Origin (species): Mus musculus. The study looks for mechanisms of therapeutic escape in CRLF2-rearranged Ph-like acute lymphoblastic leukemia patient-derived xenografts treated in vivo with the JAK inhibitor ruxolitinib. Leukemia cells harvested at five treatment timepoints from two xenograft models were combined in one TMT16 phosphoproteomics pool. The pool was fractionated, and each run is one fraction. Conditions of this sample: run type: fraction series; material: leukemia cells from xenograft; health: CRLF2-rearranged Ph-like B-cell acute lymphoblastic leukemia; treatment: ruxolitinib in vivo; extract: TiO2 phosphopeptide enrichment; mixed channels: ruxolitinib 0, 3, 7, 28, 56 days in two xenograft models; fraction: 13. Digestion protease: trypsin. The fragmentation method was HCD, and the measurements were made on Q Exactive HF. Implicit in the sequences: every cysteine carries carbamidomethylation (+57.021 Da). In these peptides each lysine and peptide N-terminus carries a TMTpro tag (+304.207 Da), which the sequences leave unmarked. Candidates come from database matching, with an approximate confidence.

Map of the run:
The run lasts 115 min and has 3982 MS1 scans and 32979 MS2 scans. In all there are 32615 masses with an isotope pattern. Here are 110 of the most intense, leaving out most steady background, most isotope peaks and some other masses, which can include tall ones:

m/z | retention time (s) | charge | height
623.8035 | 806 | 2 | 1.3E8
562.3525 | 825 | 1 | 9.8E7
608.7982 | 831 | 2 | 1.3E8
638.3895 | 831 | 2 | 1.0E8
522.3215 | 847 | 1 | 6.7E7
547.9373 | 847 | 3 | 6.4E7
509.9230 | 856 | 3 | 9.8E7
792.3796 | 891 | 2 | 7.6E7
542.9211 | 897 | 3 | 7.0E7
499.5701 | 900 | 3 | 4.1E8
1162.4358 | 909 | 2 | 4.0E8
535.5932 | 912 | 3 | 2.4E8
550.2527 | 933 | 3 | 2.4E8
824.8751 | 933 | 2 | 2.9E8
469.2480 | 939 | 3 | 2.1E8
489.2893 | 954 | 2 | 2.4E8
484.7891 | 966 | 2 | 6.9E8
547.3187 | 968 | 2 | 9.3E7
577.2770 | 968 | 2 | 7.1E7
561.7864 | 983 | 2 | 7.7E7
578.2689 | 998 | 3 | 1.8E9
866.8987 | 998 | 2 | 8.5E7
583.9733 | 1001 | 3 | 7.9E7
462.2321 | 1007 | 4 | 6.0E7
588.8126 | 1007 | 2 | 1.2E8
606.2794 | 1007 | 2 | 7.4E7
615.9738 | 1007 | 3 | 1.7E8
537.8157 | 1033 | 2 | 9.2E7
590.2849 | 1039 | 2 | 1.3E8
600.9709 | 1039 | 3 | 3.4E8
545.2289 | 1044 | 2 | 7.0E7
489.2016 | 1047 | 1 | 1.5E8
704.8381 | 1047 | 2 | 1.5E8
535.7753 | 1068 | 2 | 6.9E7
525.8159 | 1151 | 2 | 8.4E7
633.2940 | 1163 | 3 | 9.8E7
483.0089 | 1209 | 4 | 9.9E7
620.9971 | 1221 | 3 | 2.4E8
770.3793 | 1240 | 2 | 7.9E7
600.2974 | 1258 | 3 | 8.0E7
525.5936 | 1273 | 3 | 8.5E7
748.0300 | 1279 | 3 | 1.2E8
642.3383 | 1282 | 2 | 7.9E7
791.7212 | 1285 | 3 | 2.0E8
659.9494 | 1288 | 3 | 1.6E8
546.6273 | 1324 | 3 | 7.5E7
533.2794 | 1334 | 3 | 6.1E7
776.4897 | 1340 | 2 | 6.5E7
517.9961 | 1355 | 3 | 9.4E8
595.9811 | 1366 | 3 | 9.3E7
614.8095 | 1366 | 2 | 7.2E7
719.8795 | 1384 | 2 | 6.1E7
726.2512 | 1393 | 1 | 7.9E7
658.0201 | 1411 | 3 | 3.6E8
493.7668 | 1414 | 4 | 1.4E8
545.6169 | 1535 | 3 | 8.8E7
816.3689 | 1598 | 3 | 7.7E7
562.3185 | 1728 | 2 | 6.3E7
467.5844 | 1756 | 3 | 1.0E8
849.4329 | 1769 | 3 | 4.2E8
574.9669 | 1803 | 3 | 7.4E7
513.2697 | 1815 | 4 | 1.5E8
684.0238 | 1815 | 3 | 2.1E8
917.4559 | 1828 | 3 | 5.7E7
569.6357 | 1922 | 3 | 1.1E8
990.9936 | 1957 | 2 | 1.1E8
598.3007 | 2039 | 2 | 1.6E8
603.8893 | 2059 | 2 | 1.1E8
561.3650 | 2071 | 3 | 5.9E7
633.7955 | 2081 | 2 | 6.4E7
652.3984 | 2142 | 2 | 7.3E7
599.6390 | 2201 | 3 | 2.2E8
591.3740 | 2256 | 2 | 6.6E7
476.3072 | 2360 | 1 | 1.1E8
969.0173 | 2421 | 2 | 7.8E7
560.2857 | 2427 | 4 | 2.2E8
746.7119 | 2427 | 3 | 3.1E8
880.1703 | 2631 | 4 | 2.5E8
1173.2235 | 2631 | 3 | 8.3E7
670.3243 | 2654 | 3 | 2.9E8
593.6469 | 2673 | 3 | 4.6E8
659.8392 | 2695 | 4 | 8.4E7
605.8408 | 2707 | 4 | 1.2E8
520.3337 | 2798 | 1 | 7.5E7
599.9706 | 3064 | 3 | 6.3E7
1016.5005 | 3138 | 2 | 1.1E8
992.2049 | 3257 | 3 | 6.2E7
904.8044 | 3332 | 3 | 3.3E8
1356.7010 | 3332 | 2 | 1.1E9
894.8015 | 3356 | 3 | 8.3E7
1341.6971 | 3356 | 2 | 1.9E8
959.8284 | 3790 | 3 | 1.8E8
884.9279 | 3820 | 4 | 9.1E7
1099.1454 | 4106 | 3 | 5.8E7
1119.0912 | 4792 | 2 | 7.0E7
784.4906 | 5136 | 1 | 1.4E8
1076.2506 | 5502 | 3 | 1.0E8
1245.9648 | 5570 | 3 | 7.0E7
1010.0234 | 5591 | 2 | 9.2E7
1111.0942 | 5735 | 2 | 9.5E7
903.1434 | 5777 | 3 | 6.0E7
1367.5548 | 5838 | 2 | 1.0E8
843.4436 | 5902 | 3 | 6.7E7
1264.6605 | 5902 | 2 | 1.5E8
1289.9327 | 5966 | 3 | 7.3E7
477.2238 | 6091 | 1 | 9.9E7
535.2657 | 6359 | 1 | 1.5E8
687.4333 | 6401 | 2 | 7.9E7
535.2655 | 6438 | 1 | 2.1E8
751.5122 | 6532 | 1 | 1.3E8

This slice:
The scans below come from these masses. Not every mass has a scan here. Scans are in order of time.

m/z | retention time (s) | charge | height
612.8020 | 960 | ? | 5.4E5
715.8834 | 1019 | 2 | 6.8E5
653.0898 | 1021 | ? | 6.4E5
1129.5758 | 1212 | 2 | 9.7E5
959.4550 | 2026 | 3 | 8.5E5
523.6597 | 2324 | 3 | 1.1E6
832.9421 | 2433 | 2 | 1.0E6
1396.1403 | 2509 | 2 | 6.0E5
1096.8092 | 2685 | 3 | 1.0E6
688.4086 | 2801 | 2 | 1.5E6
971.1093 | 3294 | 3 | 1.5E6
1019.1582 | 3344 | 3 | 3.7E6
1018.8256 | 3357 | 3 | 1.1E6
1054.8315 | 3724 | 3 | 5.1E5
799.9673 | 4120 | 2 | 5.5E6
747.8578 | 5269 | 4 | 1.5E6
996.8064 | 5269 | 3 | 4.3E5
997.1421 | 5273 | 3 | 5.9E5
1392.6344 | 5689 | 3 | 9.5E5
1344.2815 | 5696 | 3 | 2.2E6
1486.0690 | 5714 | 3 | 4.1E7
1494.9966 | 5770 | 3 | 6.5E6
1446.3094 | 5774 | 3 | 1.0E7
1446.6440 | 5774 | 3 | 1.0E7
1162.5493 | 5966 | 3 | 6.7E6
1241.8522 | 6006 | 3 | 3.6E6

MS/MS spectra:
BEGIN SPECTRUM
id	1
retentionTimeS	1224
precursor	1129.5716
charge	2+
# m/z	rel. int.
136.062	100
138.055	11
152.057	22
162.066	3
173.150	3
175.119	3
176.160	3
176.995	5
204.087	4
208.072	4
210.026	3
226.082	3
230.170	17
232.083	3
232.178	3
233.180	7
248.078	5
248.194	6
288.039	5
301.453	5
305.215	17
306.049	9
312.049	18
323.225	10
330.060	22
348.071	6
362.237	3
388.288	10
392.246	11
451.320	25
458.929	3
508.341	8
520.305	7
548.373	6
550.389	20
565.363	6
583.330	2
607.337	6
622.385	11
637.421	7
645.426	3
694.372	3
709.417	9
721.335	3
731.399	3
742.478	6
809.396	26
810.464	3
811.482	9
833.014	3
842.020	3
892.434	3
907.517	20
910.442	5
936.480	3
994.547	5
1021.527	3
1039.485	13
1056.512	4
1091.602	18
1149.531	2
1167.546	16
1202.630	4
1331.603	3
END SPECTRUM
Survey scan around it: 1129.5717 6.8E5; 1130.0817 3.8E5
Interpretation: SQSSDTEQPSPTSGGGK
Confidence: secure
What each peak is: whole tag = 305.215, b1 = 392.246, y1 = 451.320, y2 = 508.341, b2 = 520.305, y3 = 565.363, b3 = 607.337, y4 = 622.385, b4 = 694.372, y5 = 709.417, b5 = 809.396, y6 = 810.464, b6-H2O = 892.434, y7 = 907.517, b6 = 910.442, y8 = 994.547, b7 = 1039.485, y9 = 1091.602, b8-H2O = 1149.531, b8 = 1167.546, y10-NH3 = 1202.630

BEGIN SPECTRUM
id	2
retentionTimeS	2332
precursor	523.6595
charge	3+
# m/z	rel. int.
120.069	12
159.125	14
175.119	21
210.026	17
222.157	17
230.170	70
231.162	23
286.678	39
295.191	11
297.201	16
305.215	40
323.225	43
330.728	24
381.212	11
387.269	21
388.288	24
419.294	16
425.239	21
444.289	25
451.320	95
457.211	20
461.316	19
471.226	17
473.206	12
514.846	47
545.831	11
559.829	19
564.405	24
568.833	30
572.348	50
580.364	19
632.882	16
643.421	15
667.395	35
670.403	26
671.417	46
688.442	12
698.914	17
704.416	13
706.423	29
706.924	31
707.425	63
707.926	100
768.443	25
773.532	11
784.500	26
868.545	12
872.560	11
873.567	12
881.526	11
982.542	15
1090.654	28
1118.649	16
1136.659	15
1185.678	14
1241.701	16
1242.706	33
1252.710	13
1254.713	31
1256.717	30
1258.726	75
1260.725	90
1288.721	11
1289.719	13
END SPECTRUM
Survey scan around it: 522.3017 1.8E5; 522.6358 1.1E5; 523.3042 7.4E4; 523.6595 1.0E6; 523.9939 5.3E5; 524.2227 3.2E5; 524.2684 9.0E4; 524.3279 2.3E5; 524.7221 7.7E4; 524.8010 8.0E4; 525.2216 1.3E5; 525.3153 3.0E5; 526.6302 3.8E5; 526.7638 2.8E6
Interpretation: RQVLTSEK
Confidence: secure
What each peak is: b1++ = 231.162, b2-NH3++ = 286.678, b2++ = 295.191, whole tag = 305.215, y1 = 451.320, b1 = 461.316, y7-H2O++ = 545.831, b7++ = 559.829, b2-NH3 = 572.348, y2 = 580.364, y3 = 667.395, b3-NH3 = 671.417, b3 = 688.442, y4 = 768.443, b4-NH3 = 784.500, y5 = 881.526, y7-H2O = 1090.654, b7 = 1118.649

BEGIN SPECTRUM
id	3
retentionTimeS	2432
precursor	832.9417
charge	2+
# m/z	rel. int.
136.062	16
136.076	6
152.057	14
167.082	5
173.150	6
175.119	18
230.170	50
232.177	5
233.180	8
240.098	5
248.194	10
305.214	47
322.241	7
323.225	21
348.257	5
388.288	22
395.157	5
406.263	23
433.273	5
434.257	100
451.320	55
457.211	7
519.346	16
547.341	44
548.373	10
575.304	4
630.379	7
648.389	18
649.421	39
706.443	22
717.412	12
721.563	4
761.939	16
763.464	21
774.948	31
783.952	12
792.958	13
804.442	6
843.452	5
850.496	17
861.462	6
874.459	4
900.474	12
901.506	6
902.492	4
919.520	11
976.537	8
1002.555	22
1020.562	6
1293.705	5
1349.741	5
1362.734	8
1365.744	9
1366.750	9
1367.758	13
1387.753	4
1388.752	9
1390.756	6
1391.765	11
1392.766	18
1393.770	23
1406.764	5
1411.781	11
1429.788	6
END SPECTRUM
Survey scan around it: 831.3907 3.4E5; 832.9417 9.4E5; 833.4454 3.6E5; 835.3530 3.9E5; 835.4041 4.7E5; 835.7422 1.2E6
Interpretation: ELTS(+79.97)SGGPTK
Confidence: probable
What each peak is: whole tag = 305.214, a1 = 406.263, b1 = 434.257, y1 = 451.320, a2 = 519.346, b2 = 547.341, b3-H2O = 630.379, b3 = 648.389, y3 = 649.421, y4 = 706.443, b4-H3PO4 = 717.412, y5 = 763.464, p-H3PO4++ = 783.952, b5-H3PO4 = 804.442, y6 = 850.496, b6-H3PO4 = 861.462, y7-H3PO4 = 919.520, y8-H3PO4 = 1020.562

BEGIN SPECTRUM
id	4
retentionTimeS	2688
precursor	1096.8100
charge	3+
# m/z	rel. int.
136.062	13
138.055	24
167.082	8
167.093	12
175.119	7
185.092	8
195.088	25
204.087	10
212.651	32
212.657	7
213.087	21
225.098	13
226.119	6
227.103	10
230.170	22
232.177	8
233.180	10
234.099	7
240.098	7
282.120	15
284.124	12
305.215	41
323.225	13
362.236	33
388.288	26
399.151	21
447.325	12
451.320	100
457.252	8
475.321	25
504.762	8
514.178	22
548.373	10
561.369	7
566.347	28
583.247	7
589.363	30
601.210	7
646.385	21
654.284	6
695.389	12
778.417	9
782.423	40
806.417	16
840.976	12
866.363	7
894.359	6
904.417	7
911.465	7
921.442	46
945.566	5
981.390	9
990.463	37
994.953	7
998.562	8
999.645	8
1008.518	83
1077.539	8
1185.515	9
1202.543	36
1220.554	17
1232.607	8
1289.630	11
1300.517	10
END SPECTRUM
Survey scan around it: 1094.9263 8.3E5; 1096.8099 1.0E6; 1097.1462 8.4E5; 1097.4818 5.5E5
Interpretation: GLNGCDS(+79.97)PDPDADDSVGHSPESEDK
Confidence: secure
What each peak is: int SP-H2O = 167.082, int GH-CO = 167.093, int SP = 185.092, int GH = 195.088, int PD = 213.087, int HS = 225.098, int PE = 227.103, int GHS = 282.120, int PDA = 284.124, whole tag = 305.215, b1 = 362.236, int DPDA = 399.151, a2 = 447.325, y1 = 451.320, b2 = 475.321, y6++ = 504.762, int PDADD = 514.178, a3 = 561.369, y2 = 566.347, b3 = 589.363, int PDADDS = 601.210, b4 = 646.385, y3 = 695.389, a5 = 778.417, y4 = 782.423, b5 = 806.417, b6-NH3 = 904.417, y5 = 911.465, b6 = 921.442, b7-H3PO4 = 990.463, y16++ = 994.953, y6 = 1008.518, y7-H2O = 1077.539, b9-H3PO4 = 1202.543, y8 = 1232.607, y9 = 1289.630, b9 = 1300.517

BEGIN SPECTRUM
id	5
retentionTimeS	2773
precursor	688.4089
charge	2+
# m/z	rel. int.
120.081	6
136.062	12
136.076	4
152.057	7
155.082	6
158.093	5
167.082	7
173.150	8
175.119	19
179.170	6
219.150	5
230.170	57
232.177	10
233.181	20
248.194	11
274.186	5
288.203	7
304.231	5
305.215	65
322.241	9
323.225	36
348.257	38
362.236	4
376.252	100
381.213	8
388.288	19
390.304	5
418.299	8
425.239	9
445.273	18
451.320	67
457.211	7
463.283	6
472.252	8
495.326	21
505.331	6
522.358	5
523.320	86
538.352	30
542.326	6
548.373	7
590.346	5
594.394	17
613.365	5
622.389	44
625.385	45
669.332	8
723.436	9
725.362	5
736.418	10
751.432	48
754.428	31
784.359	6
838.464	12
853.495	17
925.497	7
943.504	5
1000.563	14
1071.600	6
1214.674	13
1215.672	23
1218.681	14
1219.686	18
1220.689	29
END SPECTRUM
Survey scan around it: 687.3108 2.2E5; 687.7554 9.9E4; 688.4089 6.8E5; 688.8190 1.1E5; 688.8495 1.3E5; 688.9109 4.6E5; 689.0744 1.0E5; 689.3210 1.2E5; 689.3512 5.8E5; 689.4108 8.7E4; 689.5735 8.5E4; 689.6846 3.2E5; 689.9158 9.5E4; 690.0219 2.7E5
Interpretation: AFVESSK
Confidence: secure
What each peak is: immonium F = 120.081, whole tag = 305.215, a1 = 348.257, b1 = 376.252, y1 = 451.320, a2 = 495.326, b2 = 523.320, y2 = 538.352, a3 = 594.394, b3 = 622.389, y3 = 625.385, a4 = 723.436, y4-H2O = 736.418, b4 = 751.432, y4 = 754.428, b5 = 838.464, y5 = 853.495, b6 = 925.497, y6 = 1000.563

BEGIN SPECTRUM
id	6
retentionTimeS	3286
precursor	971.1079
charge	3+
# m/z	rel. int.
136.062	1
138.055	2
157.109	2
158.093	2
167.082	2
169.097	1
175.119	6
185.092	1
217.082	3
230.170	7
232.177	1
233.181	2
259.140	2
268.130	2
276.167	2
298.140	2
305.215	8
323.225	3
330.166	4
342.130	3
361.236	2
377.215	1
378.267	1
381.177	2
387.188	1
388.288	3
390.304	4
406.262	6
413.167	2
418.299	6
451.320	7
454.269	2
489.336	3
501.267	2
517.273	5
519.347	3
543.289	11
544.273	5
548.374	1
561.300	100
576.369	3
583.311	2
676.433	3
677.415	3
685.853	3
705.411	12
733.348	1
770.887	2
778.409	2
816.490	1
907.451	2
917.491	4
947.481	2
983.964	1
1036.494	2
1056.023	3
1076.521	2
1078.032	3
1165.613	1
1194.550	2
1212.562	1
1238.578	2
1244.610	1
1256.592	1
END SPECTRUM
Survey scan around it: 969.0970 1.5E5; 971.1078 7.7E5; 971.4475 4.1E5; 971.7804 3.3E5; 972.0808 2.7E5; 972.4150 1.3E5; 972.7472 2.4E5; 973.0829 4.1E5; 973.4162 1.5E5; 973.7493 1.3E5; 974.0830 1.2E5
Interpretation: TLGEPDNNRS(+79.97)TS(+79.97)VELTGDPSTTR
Confidence: favoured
Close rivals: TLGEPDNNRS(+79.97)T(+79.97)SVELTGDPSTTR [outside chance]; TLGEPDNNRST(+79.97)S(+79.97)VELTGDPSTTR [outside chance]
The peaks do not settle the modification site.
What each peak is, assuming the first: y1-H2O = 157.109, y1-NH3 = 158.093, int PS-H2O = 167.082, y1 = 175.119, int PS = 185.092, y2-NH3 = 259.140, y2 = 276.167, whole tag = 305.215, int EPD = 342.130, y3 = 377.215, a1 = 378.267, int LTGD = 387.188, b1 = 406.262, b2 = 519.347, y5-H2O = 543.289, y5-NH3 = 544.273, a3 = 548.374, y5 = 561.300, b3 = 576.369, a4 = 677.415, b10-H3PO4++ = 685.853, b4 = 705.411, y7 = 733.348, b6 = 917.491, y9 = 947.481, y10 = 1076.521, y12-H3PO4 = 1244.610

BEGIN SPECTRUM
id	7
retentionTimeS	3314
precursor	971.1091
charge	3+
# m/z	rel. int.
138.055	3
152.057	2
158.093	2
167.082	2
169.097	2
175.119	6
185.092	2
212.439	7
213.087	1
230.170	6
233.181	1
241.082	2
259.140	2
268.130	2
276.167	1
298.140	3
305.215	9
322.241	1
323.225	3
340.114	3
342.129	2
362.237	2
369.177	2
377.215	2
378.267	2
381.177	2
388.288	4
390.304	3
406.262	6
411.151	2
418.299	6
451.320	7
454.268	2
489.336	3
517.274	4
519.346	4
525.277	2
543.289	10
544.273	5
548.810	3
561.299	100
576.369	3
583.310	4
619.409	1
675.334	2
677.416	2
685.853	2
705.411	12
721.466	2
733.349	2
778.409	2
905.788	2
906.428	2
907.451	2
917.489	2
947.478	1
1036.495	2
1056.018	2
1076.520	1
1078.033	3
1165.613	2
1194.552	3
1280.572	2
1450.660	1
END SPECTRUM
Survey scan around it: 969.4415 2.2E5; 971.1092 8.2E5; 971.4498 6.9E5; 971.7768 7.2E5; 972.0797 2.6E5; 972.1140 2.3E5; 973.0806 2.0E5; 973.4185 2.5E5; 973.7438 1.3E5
Interpretation: TLGEPDNNRS(+79.97)TS(+79.97)VELTGDPSTTR
Confidence: uncertain
Close rivals: TLGEPDNNRS(+79.97)T(+79.97)SVELTGDPSTTR [outside chance]; TLGEPDNNRST(+79.97)S(+79.97)VELTGDPSTTR [outside chance]
The peaks do not settle the modification site.
What each peak is, assuming the first: y1-NH3 = 158.093, int PS-H2O = 167.082, y1 = 175.119, int PS = 185.092, int PD = 213.087, y2-NH3 = 259.140, y2 = 276.167, whole tag = 305.215, int EPD = 342.129, y3 = 377.215, a1 = 378.267, b1 = 406.262, b2 = 519.346, y5-H2O = 543.289, y5-NH3 = 544.273, y5 = 561.299, b3 = 576.369, a4 = 677.416, b10-H3PO4++ = 685.853, b4 = 705.411, y7 = 733.349, b6 = 917.489, y9 = 947.478, y10 = 1076.520, b10-H2O = 1450.660

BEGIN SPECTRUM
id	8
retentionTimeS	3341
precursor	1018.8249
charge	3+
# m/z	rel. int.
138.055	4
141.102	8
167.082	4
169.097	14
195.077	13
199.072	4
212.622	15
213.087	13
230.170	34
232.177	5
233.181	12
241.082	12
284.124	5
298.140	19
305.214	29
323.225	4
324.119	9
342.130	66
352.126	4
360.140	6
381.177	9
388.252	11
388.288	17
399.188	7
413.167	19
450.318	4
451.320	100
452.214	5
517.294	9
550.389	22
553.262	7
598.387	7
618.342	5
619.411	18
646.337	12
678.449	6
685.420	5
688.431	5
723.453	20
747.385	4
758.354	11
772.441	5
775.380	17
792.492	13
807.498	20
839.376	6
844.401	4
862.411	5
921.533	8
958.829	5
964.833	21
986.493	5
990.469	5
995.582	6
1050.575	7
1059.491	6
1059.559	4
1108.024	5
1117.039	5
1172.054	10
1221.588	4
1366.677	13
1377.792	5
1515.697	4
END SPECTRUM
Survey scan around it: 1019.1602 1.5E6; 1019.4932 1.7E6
Interpretation: M(+15.99)EEES(+79.97)QSQGRDLTLEENQVK
Confidence: uncertain
Close rivals: M(+15.99)EEESQS(+79.97)QGRDLTLEENQVK [outside chance]
The peaks do not settle the modification site.
What each peak is, assuming the first: whole tag = 305.214, y1 = 451.320, b2-CH4SO = 517.294, y2 = 550.389, b3-CH4SO = 646.337, y3 = 678.449, b4-CH4SO = 775.380, y4 = 792.492, b4 = 839.376, y5 = 921.533, y6 = 1050.575, y16-H3PO4++ = 1059.559, y9 = 1377.792

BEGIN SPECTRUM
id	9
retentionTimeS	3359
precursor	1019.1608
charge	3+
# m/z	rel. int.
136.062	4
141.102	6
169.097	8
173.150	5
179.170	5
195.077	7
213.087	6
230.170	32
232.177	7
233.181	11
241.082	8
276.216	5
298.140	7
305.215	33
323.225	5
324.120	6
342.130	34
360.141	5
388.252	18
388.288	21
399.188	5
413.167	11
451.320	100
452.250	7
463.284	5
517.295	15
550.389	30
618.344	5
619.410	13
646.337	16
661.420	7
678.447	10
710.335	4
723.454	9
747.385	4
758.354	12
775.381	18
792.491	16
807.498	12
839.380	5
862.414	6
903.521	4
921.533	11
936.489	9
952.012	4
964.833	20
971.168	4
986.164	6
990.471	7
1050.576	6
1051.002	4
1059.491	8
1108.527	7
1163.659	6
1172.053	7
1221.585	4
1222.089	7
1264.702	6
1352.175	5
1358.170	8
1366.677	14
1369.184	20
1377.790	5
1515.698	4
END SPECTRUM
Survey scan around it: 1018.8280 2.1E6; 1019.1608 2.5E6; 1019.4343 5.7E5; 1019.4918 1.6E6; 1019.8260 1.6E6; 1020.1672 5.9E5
Interpretation: M(+15.99)EEESQS(+79.97)QGRDLTLEENQVK with an M+1 precursor
Confidence: favoured
Close rivals: M(+15.99)EEES(+79.97)QSQGRDLTLEENQVK with an M+1 precursor [outside chance]
The peaks do not settle the modification site.
What each peak is, assuming the first: whole tag = 305.215, y1 = 451.320, b1 = 452.250, b2-CH4SO = 517.295, y2 = 550.389, b3-CH4SO = 646.337, y3-NH3 = 661.420, y3 = 678.447, b3 = 710.335, b4-CH4SO = 775.381, y4 = 792.491, b4 = 839.380, b5-CH4SO = 862.414, y5-H2O = 903.521, y5 = 921.533, y14-H3PO4++ = 952.012, p-H3PO4+++ = 986.164, b6-CH4SO = 990.471, y6 = 1050.576, y7 = 1163.659, y8 = 1264.702, y9 = 1377.790

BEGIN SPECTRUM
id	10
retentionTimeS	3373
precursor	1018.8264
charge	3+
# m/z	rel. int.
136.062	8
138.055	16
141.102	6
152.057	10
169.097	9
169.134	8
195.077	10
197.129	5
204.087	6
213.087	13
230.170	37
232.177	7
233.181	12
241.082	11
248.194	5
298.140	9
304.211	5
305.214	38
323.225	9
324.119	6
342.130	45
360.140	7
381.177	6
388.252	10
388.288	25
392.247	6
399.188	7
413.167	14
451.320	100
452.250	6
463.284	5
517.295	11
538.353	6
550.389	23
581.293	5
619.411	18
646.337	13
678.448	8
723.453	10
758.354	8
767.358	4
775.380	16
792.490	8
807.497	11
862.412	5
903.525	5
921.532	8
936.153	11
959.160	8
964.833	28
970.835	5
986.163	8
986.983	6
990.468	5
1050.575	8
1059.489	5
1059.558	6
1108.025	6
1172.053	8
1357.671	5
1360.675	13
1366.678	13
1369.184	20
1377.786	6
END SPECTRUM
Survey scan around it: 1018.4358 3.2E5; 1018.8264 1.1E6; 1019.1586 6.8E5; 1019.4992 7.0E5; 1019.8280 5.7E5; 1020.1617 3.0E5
Interpretation: M(+15.99)EEES(+79.97)QSQGRDLTLEENQVK
Confidence: favoured
Close rivals: M(+15.99)EEESQS(+79.97)QGRDLTLEENQVK [outside chance]; M(+15.99)EEESQSQGRDLT(+79.97)LEENQVK [outside chance]
The peaks do not settle the modification site.
What each peak is, assuming the first: whole tag = 305.214, y1 = 451.320, b1 = 452.250, b2-CH4SO = 517.295, y2 = 550.389, b2 = 581.293, b3-CH4SO = 646.337, y3 = 678.448, b4-CH4SO = 775.380, y4 = 792.490, y5-H2O = 903.525, y5 = 921.532, p-H3PO4+++ = 986.163, y6 = 1050.575, y16-H3PO4++ = 1059.558, y9 = 1377.786

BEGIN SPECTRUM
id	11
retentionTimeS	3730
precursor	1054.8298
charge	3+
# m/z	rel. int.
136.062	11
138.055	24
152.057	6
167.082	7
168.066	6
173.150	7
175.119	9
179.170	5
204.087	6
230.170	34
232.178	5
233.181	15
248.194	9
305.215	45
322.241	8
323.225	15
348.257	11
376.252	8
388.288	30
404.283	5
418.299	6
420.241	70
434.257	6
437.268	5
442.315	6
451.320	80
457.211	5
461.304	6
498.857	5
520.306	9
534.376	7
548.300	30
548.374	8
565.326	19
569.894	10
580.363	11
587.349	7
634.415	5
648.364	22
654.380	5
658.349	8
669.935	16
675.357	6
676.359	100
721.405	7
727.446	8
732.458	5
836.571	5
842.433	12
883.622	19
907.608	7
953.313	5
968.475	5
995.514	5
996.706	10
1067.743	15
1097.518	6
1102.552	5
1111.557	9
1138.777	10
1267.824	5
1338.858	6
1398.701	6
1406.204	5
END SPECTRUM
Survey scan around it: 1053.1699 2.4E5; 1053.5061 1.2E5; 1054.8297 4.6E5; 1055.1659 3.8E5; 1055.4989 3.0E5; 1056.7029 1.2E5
Interpretation: DQQPS(+79.97)GS(+79.97)EGEDDDAEAALKK
Confidence: secure
What each peak is: whole tag = 305.215, b1 = 420.241, y2++ = 442.315, y1 = 451.320, y3++ = 498.857, a2 = 520.306, y4++ = 534.376, b2 = 548.300, y5++ = 569.894, y6++ = 634.415, a3 = 648.364, b3-H2O = 658.349, y7++ = 669.935, b3 = 676.359, y8++ = 727.446, b5-H3PO4 = 842.433, y2 = 883.622, y3 = 996.706, y4 = 1067.743, y5 = 1138.777, y6 = 1267.824, y7 = 1338.858

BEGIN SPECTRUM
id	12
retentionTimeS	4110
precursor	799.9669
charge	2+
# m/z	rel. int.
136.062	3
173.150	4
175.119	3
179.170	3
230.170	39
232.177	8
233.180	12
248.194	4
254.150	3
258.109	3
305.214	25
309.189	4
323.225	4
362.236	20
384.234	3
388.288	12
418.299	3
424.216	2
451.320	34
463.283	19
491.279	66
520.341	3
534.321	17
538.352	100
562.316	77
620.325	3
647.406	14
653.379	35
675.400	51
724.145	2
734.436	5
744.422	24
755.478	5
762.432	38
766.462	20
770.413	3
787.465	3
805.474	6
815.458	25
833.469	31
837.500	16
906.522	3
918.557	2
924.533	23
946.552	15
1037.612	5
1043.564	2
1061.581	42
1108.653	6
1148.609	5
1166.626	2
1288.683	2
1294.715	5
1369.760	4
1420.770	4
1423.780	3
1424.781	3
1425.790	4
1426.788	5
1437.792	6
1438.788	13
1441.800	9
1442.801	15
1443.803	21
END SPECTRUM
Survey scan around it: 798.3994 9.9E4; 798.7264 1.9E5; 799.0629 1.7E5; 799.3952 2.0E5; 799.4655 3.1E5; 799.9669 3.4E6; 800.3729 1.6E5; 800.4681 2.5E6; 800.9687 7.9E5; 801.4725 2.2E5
Interpretation: GEALSALDSK
Confidence: secure
What each peak is: whole tag = 305.214, b1 = 362.236, y1 = 451.320, a2 = 463.283, b2 = 491.279, y2-H2O = 520.341, a3 = 534.321, y2 = 538.352, b3 = 562.316, a4 = 647.406, y3 = 653.379, b4 = 675.400, a5 = 734.436, b5-H2O = 744.422, b5 = 762.432, y4 = 766.462, a6 = 805.474, b6-H2O = 815.458, b6 = 833.469, y5 = 837.500, y6-H2O = 906.522, a7 = 918.557, y6 = 924.533, b7 = 946.552, y7 = 1037.612, b8-H2O = 1043.564, b8 = 1061.581, y8 = 1108.653, b9 = 1148.609

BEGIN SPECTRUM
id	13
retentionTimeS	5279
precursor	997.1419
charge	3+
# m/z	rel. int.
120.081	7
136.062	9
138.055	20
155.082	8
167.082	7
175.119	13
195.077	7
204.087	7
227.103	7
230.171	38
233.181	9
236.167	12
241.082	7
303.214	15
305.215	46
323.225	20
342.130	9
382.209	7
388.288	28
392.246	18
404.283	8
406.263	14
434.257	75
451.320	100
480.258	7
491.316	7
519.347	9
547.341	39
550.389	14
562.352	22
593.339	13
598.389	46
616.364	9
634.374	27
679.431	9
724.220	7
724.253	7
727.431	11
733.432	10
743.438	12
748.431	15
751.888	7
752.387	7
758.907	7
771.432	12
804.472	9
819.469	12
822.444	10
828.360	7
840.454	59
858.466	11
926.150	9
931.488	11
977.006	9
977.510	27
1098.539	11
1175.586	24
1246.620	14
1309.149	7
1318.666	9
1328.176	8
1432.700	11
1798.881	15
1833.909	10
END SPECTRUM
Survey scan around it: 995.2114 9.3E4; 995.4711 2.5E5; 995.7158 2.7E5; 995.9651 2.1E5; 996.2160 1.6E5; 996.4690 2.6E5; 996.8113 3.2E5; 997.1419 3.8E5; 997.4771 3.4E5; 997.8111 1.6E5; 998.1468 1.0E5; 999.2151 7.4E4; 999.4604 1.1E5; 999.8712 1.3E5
Interpretation: ELSHS(+79.97)PPRENS(+79.97)FESSLEFK with an M+1 precursor
Confidence: outside chance
Close rivals: ELSHS(+79.97)PPRENSFES(+79.97)SLEFK with an M+1 precursor [outside chance]; ELSHS(+79.97)PPRENSFESS(+79.97)LEFK with an M+1 precursor [outside chance]; ELSHSPPRENSFES(+79.97)S(+79.97)LEFK with an M+1 precursor [outside chance]
The peaks do not settle the modification site.
What each peak is, assuming the first: immonium F = 120.081, whole tag = 305.215, a1 = 406.263, b1 = 434.257, y1 = 451.320, int PPRE = 480.258, a2 = 519.347, b2 = 547.341, y2 = 598.389, b3-H2O = 616.364, b3 = 634.374, y3 = 727.431, a4 = 743.438, b4 = 771.432, b5-H3PO4 = 840.454, y14-H3PO4++ = 977.006, y14-H3PO4++ M+1 = 977.510

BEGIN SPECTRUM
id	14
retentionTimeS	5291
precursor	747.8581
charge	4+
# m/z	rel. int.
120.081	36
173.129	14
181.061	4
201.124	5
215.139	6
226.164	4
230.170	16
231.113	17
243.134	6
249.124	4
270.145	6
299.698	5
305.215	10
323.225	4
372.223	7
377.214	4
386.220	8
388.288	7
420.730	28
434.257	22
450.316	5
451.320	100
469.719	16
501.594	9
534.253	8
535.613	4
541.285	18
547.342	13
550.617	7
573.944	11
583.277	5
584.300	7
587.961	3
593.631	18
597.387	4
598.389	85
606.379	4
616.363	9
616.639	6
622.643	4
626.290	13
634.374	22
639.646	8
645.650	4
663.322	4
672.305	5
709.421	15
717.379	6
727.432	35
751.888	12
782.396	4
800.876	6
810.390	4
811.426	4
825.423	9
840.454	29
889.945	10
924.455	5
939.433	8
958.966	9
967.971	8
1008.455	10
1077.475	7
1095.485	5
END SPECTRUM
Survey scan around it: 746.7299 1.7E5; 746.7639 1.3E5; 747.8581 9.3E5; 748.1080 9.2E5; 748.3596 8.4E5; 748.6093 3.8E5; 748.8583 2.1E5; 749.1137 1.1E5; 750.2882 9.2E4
Interpretation: ELSHS(+79.97)PPRENS(+79.97)FESSLEFK
Confidence: probable
Close rivals: ELSHS(+79.97)PPRENSFES(+79.97)SLEFK [outside chance]; ELSHS(+79.97)PPRENSFESS(+79.97)LEFK [outside chance]
The peaks do not settle the modification site.
What each peak is, assuming the first: immonium F = 120.081, int LS-CO = 173.129, int LS = 201.124, int LE-CO = 215.139, y1++ = 226.164, int LE = 243.134, y2++ = 299.698, whole tag = 305.215, b4-H2O++ = 377.214, b4++ = 386.220, b5-H3PO4++ = 420.730, b1 = 434.257, y1 = 451.320, b5++ = 469.719, b2 = 547.342, y2 = 598.389, a3 = 606.379, b3-H2O = 616.363, b3 = 634.374, y3-H2O = 709.421, b10-H3PO4++ = 717.379, y3 = 727.432, b11-H3PO4++ = 800.876, b5-H3PO4 = 840.454

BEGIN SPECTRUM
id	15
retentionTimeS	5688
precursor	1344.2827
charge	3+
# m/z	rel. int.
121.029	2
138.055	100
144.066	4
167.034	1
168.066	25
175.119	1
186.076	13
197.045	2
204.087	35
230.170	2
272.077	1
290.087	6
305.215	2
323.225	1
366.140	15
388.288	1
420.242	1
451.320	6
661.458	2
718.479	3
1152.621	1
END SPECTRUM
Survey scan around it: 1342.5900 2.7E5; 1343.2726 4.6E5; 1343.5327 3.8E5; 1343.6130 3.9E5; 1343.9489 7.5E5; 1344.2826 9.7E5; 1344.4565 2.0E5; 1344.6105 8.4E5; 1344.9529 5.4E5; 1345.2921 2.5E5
Interpretation: unknown

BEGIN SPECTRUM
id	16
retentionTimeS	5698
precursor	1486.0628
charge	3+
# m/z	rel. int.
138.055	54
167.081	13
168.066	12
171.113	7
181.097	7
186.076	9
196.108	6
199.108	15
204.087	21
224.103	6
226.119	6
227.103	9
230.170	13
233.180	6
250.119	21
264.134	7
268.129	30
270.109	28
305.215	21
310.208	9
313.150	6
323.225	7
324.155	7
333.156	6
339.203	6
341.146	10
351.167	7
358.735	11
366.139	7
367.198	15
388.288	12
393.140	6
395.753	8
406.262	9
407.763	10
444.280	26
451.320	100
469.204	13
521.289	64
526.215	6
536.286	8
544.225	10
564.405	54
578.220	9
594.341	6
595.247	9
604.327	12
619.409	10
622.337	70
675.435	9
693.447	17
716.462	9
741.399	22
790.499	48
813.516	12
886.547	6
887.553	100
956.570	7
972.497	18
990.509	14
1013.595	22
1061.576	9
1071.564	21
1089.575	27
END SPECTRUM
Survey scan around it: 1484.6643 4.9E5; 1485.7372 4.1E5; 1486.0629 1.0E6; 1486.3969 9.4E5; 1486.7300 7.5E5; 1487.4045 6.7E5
Interpretation: TDTVPNPQPNS(+79.97)GTAPSTEEVQPEAPGEPPEEPPELK with an M+2 precursor
Confidence: outside chance
Close rivals: TDTVPNPQPNSGTAPS(+79.97)TEEVQPEAPGEPPEEPPELK with an M+2 precursor [outside chance]; TDTVPNPQPNSGT(+79.97)APSTEEVQPEAPGEPPEEPPELK with an M+2 precursor [outside chance]; TDTVPNPQPNSGTAPST(+79.97)EEVQPEAPGEPPEEPPELK with an M+2 precursor [outside chance]
The peaks do not settle the modification site.
What each peak is, assuming the first: int PE-CO = 199.108, int PQ = 226.119, int PE = 227.103, whole tag = 305.215, int EPP = 324.155, y4++ = 395.753, b1 = 406.262, y5++ = 444.280, y1 = 451.320, b2 = 521.289, int PSTEE = 544.225, y2 = 564.405, a3 = 594.341, b3-H2O = 604.327, b3 = 622.337, y3-H2O = 675.435, y3 = 693.447, y4 = 790.499, y5 = 887.553

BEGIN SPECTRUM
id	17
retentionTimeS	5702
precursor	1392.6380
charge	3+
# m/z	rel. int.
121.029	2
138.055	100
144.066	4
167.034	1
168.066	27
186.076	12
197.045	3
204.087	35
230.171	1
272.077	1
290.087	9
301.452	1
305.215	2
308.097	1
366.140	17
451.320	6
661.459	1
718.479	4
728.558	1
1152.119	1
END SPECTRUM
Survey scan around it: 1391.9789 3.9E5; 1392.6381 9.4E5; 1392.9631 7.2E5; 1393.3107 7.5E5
Interpretation: unidentified

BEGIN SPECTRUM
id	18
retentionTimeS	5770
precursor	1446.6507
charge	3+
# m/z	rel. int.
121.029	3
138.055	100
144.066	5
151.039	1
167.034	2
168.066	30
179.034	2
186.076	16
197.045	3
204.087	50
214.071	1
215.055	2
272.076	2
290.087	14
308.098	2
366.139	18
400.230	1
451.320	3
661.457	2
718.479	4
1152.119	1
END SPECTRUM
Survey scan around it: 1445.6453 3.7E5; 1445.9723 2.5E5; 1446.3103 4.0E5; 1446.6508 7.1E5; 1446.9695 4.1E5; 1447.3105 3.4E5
Interpretation: not identified

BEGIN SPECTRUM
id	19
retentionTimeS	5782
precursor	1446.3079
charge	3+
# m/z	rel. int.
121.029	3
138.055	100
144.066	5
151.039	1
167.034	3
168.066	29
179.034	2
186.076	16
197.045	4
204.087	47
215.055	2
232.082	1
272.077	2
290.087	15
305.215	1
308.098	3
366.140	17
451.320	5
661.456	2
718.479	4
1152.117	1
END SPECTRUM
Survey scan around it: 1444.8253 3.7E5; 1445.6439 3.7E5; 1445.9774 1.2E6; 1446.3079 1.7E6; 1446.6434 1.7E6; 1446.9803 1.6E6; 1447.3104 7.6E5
Interpretation: unidentified

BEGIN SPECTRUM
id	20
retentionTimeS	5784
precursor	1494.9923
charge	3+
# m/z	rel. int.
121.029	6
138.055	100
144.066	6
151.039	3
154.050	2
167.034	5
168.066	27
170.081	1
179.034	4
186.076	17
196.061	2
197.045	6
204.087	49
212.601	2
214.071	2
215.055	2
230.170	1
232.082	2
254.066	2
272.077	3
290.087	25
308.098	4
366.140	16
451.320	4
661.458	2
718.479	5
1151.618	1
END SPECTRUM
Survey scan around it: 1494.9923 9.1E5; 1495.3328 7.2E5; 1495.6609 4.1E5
Interpretation: none found

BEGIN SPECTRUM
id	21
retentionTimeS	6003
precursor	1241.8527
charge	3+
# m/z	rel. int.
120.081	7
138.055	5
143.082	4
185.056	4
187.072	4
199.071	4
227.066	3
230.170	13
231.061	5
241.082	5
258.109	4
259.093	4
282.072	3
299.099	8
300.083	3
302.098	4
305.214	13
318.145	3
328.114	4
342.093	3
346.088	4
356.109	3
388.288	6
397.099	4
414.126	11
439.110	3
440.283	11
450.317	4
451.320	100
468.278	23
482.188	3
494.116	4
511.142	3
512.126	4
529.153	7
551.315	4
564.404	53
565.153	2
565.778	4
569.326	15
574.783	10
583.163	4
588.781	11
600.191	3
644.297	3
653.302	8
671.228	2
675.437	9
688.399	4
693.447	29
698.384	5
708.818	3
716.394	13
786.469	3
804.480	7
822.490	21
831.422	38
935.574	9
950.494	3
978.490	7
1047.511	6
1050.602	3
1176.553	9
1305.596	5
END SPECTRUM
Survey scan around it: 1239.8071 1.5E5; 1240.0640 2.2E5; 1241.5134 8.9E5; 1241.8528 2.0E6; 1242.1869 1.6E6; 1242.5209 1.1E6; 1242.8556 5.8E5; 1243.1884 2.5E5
Interpretation: YTFDFS(+79.97)EEEDDDAAAADDS(+79.97)NDLEELK with an M+1 precursor
Confidence: secure
What each peak is: immonium F = 120.081, int AA = 143.082, int DA = 187.072, int DD = 231.061, int EE-H2O = 241.082, int DAA = 258.109, int EE = 259.093, int DDA = 302.098, whole tag = 305.214, int DDD = 346.088, a1 = 440.283, y1 = 451.320, b1 = 468.278, b2-H2O = 551.315, y2 = 564.404, b2 = 569.326, y3-H2O = 675.437, a3 = 688.399, y3 = 693.447, b3-H2O = 698.384, b3 = 716.394, y4-H2O = 804.480, y4 = 822.490, b4 = 831.422, y5 = 935.574, a5 = 950.494, b5 = 978.490, b6-H3PO4 = 1047.511, y6 = 1050.602, b7-H3PO4 = 1176.553, b8-H3PO4 = 1305.596

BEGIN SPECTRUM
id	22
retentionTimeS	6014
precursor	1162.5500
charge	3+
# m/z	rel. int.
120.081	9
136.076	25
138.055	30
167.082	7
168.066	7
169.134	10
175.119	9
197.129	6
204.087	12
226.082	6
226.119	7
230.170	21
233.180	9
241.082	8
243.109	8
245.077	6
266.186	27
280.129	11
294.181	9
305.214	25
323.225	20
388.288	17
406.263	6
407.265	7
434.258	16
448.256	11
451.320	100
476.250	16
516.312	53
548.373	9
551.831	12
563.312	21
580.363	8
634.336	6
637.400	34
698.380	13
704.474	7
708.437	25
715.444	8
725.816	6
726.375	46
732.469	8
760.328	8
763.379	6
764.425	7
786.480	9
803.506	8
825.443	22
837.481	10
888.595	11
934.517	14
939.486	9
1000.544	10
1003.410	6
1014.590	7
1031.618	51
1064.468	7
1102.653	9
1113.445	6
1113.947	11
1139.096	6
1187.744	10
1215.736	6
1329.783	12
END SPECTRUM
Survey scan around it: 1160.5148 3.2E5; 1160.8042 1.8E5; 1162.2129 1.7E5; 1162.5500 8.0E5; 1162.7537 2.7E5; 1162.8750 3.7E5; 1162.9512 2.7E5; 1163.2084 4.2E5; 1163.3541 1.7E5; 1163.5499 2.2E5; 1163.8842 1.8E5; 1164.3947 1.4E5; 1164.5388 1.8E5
Interpretation: RSLAALDALNT(+79.97)DDENDEEEYEAWK
Confidence: secure
What each peak is: immonium Y = 136.076, int DE = 245.077, whole tag = 305.214, y1 = 451.320, b7++ = 516.312, b8++ = 551.831, y2 = 637.400, a4 = 704.474, y3 = 708.437, b4-NH3 = 715.444, b4 = 732.469, b12-H3PO4++ = 764.425, b5-NH3 = 786.480, b5 = 803.506, y4 = 837.481, y5 = 1000.544, b7-NH3 = 1014.590, b7 = 1031.618, b8 = 1102.653, a9 = 1187.744, b9 = 1215.736, b10 = 1329.783

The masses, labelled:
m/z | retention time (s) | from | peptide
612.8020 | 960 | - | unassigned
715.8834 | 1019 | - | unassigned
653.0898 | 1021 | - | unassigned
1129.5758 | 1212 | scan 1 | SQSSDTEQPSPTSGGGK
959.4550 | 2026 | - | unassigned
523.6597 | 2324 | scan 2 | RQVLTSEK
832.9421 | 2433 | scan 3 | ELTS(+79.97)SGGPTK
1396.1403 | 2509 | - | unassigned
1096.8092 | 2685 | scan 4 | GLNGCDS(+79.97)PDPDADDSVGHSPESEDK
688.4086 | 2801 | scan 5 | AFVESSK
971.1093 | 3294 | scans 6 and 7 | TLGEPDNNRS(+79.97)TS(+79.97)VELTGDPSTTR (site uncertain)
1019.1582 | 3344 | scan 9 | M(+15.99)EEESQS(+79.97)QGRDLTLEENQVK with an M+1 precursor (site uncertain)
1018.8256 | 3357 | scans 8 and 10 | M(+15.99)EEES(+79.97)QSQGRDLTLEENQVK (site uncertain)
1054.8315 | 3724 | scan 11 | DQQPS(+79.97)GS(+79.97)EGEDDDAEAALKK
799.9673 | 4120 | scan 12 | GEALSALDSK
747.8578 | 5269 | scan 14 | ELSHS(+79.97)PPRENS(+79.97)FESSLEFK (site uncertain)
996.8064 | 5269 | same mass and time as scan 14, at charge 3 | ELSHS(+79.97)PPRENS(+79.97)FESSLEFK (site uncertain)
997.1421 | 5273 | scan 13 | ELSHS(+79.97)PPRENS(+79.97)FESSLEFK with an M+1 precursor (site uncertain)
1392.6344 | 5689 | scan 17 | unassigned
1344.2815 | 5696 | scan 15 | unassigned
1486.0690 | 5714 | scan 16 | TDTVPNPQPNS(+79.97)GTAPSTEEVQPEAPGEPPEEPPELK with an M+2 precursor (only a guess)
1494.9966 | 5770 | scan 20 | unassigned
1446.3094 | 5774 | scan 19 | unassigned
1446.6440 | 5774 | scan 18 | unassigned
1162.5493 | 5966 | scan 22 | RSLAALDALNT(+79.97)DDENDEEEYEAWK
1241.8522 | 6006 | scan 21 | YTFDFS(+79.97)EEEDDDAAAADDS(+79.97)NDLEELK with an M+1 precursor